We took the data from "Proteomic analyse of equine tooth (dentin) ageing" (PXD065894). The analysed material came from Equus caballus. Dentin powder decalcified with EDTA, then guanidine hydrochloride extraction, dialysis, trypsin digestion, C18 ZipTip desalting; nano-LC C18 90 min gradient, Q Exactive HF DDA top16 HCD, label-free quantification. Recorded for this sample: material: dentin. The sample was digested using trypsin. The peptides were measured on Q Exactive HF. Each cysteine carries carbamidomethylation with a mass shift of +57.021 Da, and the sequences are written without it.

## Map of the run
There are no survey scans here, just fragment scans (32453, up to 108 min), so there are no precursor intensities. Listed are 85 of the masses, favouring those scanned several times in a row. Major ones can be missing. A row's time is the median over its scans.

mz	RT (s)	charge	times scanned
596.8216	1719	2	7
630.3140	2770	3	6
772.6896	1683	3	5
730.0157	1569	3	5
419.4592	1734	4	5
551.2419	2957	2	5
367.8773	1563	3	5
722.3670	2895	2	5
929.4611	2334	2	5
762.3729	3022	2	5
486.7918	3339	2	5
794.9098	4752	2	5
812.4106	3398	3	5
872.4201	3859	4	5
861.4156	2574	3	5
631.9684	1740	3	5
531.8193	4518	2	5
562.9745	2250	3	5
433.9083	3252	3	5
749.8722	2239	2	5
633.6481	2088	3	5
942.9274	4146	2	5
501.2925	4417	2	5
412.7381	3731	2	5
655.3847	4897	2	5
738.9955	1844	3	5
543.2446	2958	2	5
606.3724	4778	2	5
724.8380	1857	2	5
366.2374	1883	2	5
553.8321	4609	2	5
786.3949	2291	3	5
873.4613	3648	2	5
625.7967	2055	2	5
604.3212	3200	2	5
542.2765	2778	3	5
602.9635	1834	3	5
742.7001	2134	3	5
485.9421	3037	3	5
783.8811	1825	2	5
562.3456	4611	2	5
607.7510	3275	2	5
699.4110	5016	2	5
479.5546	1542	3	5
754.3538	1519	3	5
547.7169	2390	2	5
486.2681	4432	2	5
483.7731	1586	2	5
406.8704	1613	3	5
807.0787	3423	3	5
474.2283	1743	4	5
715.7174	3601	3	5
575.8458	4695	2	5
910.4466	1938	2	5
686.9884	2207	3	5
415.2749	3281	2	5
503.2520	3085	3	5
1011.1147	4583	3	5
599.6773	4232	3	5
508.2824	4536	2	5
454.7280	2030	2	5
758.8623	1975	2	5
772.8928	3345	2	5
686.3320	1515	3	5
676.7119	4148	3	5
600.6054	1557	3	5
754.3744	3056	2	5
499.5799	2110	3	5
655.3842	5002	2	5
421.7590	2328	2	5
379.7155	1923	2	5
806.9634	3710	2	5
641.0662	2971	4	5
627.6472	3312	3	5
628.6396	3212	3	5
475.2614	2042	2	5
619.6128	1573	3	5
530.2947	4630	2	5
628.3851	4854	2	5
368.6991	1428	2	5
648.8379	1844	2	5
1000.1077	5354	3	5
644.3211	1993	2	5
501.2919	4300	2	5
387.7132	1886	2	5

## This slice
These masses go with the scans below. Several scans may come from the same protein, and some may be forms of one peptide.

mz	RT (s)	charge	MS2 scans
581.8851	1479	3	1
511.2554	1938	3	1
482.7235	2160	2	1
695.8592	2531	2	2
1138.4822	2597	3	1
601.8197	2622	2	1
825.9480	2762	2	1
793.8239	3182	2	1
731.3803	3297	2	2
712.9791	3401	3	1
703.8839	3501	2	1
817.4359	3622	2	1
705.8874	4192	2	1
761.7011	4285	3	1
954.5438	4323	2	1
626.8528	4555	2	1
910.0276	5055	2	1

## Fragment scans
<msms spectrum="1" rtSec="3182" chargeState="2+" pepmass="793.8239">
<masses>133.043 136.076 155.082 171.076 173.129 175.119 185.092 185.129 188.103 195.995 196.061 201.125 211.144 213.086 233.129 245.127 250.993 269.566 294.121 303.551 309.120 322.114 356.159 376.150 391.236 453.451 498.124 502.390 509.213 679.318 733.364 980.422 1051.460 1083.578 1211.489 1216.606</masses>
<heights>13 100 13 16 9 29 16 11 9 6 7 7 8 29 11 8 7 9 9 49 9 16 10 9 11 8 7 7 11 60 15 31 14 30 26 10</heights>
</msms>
Possible peptides:
#1 DPYCAWDGISCSR (prob. 99%)
From: Semaphorin 3E (SEMA3E, F7DIP3)
Peaks accounted for: 136.076 imm(Y) | 679.318 y6 | 980.422 y8 | 213.086 b2 | 175.119 y1 | 1211.489 y10 | 185.092 a2 | 1051.460 y9 | 133.043 imm(C(cam)) | 509.213 y4 | 376.150 b3 | 173.129 IS-28 internal | 245.127 y2-17 | 201.125 IS internal

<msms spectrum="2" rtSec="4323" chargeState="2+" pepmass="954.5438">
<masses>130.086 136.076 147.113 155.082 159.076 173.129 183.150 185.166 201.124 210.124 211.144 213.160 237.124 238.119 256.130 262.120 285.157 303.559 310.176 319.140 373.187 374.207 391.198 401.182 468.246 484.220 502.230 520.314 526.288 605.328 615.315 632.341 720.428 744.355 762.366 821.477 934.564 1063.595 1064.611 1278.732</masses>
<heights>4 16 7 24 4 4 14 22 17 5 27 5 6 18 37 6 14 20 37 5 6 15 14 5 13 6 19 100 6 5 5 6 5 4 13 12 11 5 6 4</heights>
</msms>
Possible peptides:
#1 LVPGTYTLEITSIPLYK (prob. 99%)
From: Fibrillin-2 (FBN2, F6ZXJ2)
Peaks accounted for: 520.314 y4 | 310.176 y2 | 256.130 PGT internal | 211.144 IP internal | 155.082 PG internal | 185.166 a2 | 238.119 PGT-18 internal | 201.124 SI internal | 136.076 imm(Y) | 374.207 PLY internal | 183.150 IP-28 internal | 821.477 y7 | 934.564 y8 | 147.113 y1 | 1063.595 y9 | 213.160 b2 | 720.428 y6 | 173.129 SI-28 internal | 159.076 GT internal | 130.086 y1-17

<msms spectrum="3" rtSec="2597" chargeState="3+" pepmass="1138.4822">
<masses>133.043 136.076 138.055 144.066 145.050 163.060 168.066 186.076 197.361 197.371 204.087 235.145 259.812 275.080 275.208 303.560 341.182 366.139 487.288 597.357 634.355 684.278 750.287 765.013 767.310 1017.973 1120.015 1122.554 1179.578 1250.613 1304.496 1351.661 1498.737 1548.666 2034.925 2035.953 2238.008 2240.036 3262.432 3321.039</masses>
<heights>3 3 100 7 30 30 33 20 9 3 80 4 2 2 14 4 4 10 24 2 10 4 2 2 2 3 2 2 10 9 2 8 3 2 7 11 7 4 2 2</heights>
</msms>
Possible peptides:
#1 VYCN[Glycan:HexNAc2Hex6]FTAGGATCVFPDKK (prob. 90%)
From: Collagen type V alpha 1 chain (COL5A1, A0A5F5PRZ7)
Peaks accounted for: 138.055 oxonium HexNAc fragment | 204.087 oxonium HexNAc | 168.066 oxonium HexNAc-2H2O | 487.288 y4 | 186.076 oxonium HexNAc-H2O | 275.208 y2 | 634.355 y5 | 366.139 oxonium HexHexNAc | 1179.578 y11 | 1250.613 y12 | 1351.661 y13 | 144.066 oxonium HexNAc fragment | 2238.008 Y1 | 2034.925 Y0 | 684.278 b5 | 341.182 PDK internal | 235.145 a2 | 133.043 imm(C(cam)) | 136.076 imm(Y) | 1017.973 Y0^2+ | 1498.737 y14 | 275.080 CN internal | 1122.554 y10 | 1548.666 b14 | 767.310 b6-18

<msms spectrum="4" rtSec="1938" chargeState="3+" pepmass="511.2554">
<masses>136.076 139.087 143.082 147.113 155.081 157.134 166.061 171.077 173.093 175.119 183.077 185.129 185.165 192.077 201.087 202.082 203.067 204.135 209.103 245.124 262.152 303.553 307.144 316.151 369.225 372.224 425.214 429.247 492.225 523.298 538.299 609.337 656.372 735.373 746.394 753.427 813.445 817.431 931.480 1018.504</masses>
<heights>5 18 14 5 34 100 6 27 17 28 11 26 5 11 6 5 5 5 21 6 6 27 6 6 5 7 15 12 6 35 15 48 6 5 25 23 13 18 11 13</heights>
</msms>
Possible peptides:
#1 ALEAESNAHAIYSR (prob. 99%)
From: Semaphorin 3E (SEMA3E, F7DIP3)
Peaks accounted for: 157.134 a2 | 609.337 y5 | 175.119 y1 | 185.129 b2 | 746.394 y6 | 209.103 AH internal | 817.431 y7 | 173.093 EA-28 internal | 425.214 y3 | 538.299 y4 | 1018.504 y9 | 183.077 EA-18 internal | 931.480 y8 | 262.152 y2 | 201.087 EA internal | 245.124 y2-17 | 202.082 SN internal | 136.076 imm(Y)

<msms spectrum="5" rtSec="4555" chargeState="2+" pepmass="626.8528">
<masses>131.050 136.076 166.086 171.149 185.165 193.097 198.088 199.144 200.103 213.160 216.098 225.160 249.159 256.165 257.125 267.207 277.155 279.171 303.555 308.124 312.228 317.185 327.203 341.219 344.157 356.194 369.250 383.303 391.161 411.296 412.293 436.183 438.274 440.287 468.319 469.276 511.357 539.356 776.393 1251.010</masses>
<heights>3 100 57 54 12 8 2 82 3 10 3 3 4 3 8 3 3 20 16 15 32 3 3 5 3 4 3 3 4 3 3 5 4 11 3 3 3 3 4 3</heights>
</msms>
Possible peptides:
#1 VVLVGAQSGYLF (prob. 99%)
From: Complement C3 (C3, A0A9L0RG95)
Peaks accounted for: 136.076 imm(Y) | 199.144 b2 | 166.086 y1 | 171.149 a2 | 312.228 b3 | 279.171 y2 | 308.124 SGY internal | 185.165 VL-28 internal | 213.160 VL internal | 257.125 GAQ internal | 341.219 LVGA internal | 436.183 QSGY internal | 356.194 VGAQ internal | 249.159 YL-28 internal | 369.250 VLVG internal | 539.356 b6 | 344.157 GAQS internal | 200.103 AQ internal | 411.296 b4 | 511.357 a6 | 383.303 a4 | 216.098 QS internal | 468.319 b5 | 277.155 YL internal | 198.088 QS-18 internal

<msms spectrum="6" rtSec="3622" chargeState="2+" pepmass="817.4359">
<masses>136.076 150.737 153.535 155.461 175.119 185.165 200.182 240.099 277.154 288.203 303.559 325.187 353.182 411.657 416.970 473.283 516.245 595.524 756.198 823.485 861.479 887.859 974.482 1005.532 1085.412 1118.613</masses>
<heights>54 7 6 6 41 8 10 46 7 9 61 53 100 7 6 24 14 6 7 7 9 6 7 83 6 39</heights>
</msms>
Possible peptides:
#1 [Gln->pyro-Glu]-QQLYIGSTSTVAQVR (prob. 99%)
From: Semaphorin 3E (SEMA3E, F7DIP3)
Peaks accounted for: 353.182 b3 | 1005.532 y10 | 136.076 imm(Y) | 325.187 a3 | 240.099 b2 | 175.119 y1 | 1118.613 y11 | 473.283 y4 | 516.245 b4 | 861.479 y8 | 277.154 LY internal

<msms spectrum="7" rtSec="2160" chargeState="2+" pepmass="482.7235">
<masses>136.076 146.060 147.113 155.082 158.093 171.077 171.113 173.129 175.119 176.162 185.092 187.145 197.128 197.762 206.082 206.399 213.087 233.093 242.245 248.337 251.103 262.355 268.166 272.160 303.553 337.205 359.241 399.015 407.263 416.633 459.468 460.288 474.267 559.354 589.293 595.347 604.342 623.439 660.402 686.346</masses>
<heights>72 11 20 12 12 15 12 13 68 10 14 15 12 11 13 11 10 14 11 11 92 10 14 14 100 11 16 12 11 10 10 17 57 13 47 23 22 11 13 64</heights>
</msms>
Possible peptides:
#1 DYPDDAIR (prob. 99%)
From: Semaphorin 3E (SEMA3E, F7DIP3)
Peaks accounted for: 251.103 a2 | 136.076 imm(Y) | 175.119 y1 | 686.346 y6 | 474.267 y4 | 589.293 y5 | 359.241 y3 | 185.092 PD-28 internal | 158.093 y1-17 | 213.087 PD internal

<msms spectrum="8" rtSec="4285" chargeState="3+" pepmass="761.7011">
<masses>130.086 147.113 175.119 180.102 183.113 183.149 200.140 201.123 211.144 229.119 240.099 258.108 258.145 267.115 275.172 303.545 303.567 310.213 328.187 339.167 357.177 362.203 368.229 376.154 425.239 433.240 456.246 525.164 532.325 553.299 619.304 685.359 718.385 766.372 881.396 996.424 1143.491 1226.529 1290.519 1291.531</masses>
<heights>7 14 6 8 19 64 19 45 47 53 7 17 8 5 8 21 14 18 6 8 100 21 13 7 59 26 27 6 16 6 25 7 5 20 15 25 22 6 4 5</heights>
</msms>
Possible peptides:
#1 VEQVPIVDIM[Oxidation]FN[Deamidated]DFGEASQK (prob. 95%)
From: Collagen type V alpha 1 chain (COL5A1, A0A5F5PRZ7)
Peaks accounted for: 357.177 b3 | 183.149 PI-28 internal | 425.239 PIVD internal | 229.119 b2 | 211.144 PI internal | 201.123 a2 | 456.246 b4 | 433.240 y4 | 996.424 y9 | 619.304 y6 | 1143.491 y10 | 362.203 y3 | 766.372 y7 | 310.213 VPI internal | 258.108 EQ internal | 881.396 y8 | 147.113 y1 | 258.145 y2-17 | 339.167 b3-18 | 275.172 y2 | 130.086 y1-17 | 376.154 DIM[Oxidation] internal | 685.359 PIVDIM[Oxidation] internal | 240.099 EQ-18 internal | 1226.529 y11-64 | 553.299 b5 | 525.164 M[Oxidation]FN[Deamidated]D internal | 328.187 IVD internal | 1291.531 y11 isotope | 1290.519 y11

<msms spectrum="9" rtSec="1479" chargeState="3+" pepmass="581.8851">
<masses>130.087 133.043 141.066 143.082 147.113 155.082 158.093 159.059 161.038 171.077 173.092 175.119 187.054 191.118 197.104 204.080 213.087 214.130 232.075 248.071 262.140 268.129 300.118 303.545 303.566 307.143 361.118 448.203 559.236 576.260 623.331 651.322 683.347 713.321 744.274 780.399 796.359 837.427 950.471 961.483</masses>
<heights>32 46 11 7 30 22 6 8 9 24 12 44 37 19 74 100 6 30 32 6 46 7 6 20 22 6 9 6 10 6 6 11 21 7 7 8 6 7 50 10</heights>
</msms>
Possible peptides:
#1 CAEESCFM[Oxidation]HQADDK (prob. 99%)
From: Complement C3 (C3, A0A9L0RG95)
Peaks accounted for: 204.080 a2 | 262.140 y2 | 133.043 a1 | 130.087 y1-17 | 232.075 b2 | 147.113 y1 | 559.236 y5-17 | 361.118 b3 | 713.321 y6 | 576.260 y5 | 796.359 y7-64 | 448.203 y4

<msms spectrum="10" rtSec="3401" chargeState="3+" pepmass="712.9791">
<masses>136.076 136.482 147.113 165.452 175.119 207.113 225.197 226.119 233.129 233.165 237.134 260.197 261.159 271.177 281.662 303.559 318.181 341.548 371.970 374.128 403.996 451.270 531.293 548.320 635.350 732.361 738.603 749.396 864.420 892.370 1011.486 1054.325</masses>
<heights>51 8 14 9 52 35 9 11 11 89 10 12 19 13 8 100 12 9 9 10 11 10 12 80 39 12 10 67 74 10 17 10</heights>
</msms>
Possible peptides:
#1 FLGSNDEEM[Oxidation]SFDNSPYIR (prob. 99%)
From: Collagen type V alpha 1 chain (COL5A1, A0A5F5PRZ7)
Peaks accounted for: 233.165 a2 | 548.320 y4 | 864.420 y7 | 749.396 y6 | 175.119 y1 | 136.076 imm(Y) | 635.350 y5 | 261.159 b2 | 1011.486 y8 | 271.177 y2-17 | 732.361 y6-17 | 318.181 b3 | 531.293 y4-17 | 892.370 b8 | 451.270 y3 | 374.128 GSND internal

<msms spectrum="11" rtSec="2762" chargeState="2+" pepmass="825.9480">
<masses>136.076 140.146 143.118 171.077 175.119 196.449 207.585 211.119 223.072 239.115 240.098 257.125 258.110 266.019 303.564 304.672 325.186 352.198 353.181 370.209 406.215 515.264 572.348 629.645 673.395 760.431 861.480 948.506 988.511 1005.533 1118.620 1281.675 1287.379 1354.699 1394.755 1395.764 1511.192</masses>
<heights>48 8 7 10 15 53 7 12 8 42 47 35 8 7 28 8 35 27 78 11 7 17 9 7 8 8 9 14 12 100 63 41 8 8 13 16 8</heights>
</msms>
Against scan 6, the neutral mass is about 17.02 Da heavier. Shared peaks include that scan's y1, y8, y10 and y11. Shifted by that mass: scan 6's b2 to 257.125, b3 to 370.209.
Possible peptides:
#1 QQLYIGSTSTVAQVR (prob. 99%)
From: Semaphorin 3E (SEMA3E, F7DIP3)
Peaks accounted for: 1005.533 y10 | 353.181 b3-17 | 1118.620 y11 | 136.076 imm(Y) | 240.098 b2-17 | 239.115 b2-18 | 1281.675 y12 | 257.125 b2 | 352.198 b3-18 | 515.264 b4-18 | 1395.764 y13 isotope | 175.119 y1 | 948.506 y9 | 1394.755 y13 | 988.511 y10-17 | 370.209 b3 | 861.480 y8 | 572.348 y5 | 760.431 y7 | 673.395 y6

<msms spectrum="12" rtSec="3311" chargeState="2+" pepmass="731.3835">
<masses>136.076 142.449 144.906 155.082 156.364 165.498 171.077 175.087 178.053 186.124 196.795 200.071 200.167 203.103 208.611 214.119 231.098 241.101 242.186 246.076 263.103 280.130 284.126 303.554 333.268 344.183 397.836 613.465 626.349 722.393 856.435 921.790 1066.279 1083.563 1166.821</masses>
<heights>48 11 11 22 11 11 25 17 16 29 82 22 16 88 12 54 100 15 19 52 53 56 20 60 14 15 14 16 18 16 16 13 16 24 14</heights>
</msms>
Possible peptides:
#1 TELKPGETLNVNF (prob. 99%)
From: Complement C3 (C3, A0A9L0RG95)
Peaks accounted for: 231.098 b2 | 203.103 a2 | 280.130 y2 | 263.103 y2-17 | 1083.563 b10 | 284.126 PGE internal | 626.349 b6 | 856.435 b8 | 344.183 b3

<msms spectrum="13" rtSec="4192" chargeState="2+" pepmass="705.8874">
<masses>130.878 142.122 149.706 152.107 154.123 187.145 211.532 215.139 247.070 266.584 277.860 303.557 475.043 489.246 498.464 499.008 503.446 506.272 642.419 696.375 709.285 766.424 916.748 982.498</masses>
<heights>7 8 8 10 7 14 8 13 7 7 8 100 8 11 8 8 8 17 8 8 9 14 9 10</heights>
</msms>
Possible peptides:
#1 LTITTDFIPSFR (prob. 90%)
From: Complement C3 (C3, A0A9L0RG95)
Peaks accounted for: 506.272 y4 | 766.424 y6 | 187.145 a2 | 215.139 b2 | 489.246 y4-17 | 982.498 y8

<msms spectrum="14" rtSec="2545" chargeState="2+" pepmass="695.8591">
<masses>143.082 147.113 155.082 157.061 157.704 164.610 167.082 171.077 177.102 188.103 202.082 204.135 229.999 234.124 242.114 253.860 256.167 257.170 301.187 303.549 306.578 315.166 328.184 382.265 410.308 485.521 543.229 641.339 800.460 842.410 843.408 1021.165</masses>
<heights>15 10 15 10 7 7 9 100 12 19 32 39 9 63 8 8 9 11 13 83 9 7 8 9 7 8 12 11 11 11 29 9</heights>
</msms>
Possible peptides: not identified

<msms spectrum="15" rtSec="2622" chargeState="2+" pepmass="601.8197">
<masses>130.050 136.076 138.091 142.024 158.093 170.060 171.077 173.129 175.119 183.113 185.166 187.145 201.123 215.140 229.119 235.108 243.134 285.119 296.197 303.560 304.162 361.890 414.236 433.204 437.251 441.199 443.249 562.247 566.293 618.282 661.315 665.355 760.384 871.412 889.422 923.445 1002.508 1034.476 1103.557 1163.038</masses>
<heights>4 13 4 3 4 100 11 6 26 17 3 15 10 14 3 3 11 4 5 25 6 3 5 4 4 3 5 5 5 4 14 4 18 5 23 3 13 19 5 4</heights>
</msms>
Possible peptides:
#1 VTLEVVEEER (prob. 99%)
From: Semaphorin 3E (SEMA3E, F7DIP3)
Peaks accounted for: 175.119 y1 | 889.422 y7 | 760.384 y6 | 183.113 b2-18 | 661.315 y5 | 1002.508 y8 | 201.123 b2 | 173.129 a2 | 304.162 y2 | 443.249 b4 | 871.412 y7-18 | 296.197 b3-18 | 562.247 y4 | 1103.557 y9 | 158.093 y1-17 | 433.204 y3

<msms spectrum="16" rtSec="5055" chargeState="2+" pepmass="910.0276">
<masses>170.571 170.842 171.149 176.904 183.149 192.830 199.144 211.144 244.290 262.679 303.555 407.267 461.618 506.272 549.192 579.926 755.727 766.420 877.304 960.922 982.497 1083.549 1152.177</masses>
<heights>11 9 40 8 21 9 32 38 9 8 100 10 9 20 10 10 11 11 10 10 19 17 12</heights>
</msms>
Relative to scan 13, the neutral mass is about 408.28 Da heavier. Recurring here: that scan's y4, y6 and y8.
Possible peptides:
#1 VVLPLTITTDFIPSFR (prob. 90%)
From: Complement C3 (C3, A0A9L0RG95)
Peaks accounted for: 171.149 a2 | 199.144 b2 | 506.272 y4 | 982.497 y8 | 1083.549 y9 | 766.420 y6

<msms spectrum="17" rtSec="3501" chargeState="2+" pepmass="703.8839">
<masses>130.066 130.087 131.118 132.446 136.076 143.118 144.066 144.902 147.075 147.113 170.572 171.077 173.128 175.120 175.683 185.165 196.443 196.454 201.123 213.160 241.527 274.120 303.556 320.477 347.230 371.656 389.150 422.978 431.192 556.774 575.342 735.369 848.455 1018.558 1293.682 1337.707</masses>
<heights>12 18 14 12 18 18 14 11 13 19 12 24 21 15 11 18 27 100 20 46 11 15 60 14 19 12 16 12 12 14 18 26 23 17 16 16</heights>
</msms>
Possible peptides:
#1 LSSTGLICIDSLK (prob. 99%)
From: Fibrillin-2 (FBN2, F6ZXJ2)
Peaks accounted for: 735.369 y6 | 848.455 y7 | 173.128 a2 | 201.123 b2 | 347.230 y3 | 147.113 y1 | 575.342 y5 | 130.087 y1-17 | 1018.558 y9 | 389.150 CID internal | 1293.682 y12

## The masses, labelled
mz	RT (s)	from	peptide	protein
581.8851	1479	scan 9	CAEESCFM[Oxidation]HQADDK	Complement C3 (A0A9L0RG95)
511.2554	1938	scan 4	ALEAESNAHAIYSR	SEMA3E
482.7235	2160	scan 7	DYPDDAIR	SEMA3E
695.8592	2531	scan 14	not assigned	-
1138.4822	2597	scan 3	VYCN[Glycan:HexNAc2Hex6]FTAGGATCVFPDKK	COL5A1
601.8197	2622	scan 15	VTLEVVEEER	SEMA3E
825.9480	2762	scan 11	QQLYIGSTSTVAQVR	SEMA3E
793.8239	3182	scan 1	DPYCAWDGISCSR	SEMA3E
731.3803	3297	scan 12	TELKPGETLNVNF	Complement C3 (A0A9L0RG95)
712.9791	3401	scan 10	FLGSNDEEM[Oxidation]SFDNSPYIR	COL5A1
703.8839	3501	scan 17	LSSTGLICIDSLK	FBN2
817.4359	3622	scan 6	[Gln->pyro-Glu]-QQLYIGSTSTVAQVR	SEMA3E
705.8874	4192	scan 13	LTITTDFIPSFR	Complement C3 (A0A9L0RG95)
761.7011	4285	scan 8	VEQVPIVDIM[Oxidation]FN[Deamidated]DFGEASQK	COL5A1
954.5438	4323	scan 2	LVPGTYTLEITSIPLYK	FBN2
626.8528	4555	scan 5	VVLVGAQSGYLF	Complement C3 (A0A9L0RG95)
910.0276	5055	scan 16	VVLPLTITTDFIPSFR	Complement C3 (A0A9L0RG95)

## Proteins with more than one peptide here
- Scans 1, 4, 6, 7, 11 and 15: 5 peptides of Semaphorin 3E (SEMA3E, F7DIP3). These scans cover residues 291-304, 435-442, 540-554, 573-585 and 708-717 of its 815 residues.
- Scans 2 and 17: 2 peptides of Fibrillin-2 (FBN2, F6ZXJ2). These scans cover residues 883-895 and 2863-2879 of its 2912 residues.
- Scans 3, 8 and 10: 3 peptides of Collagen type V alpha 1 chain (COL5A1, A0A5F5PRZ7). These scans cover residues 1674-1691, 1771-1788 and 1812-1831 of its 1843 residues.
- Scans 5, 9, 12, 13 and 16: 5 peptides of Complement C3 (C3, A0A9L0RG95). These scans cover residues 193-204, 535-547, 587-602 and 1586-1599 of its 1736 residues.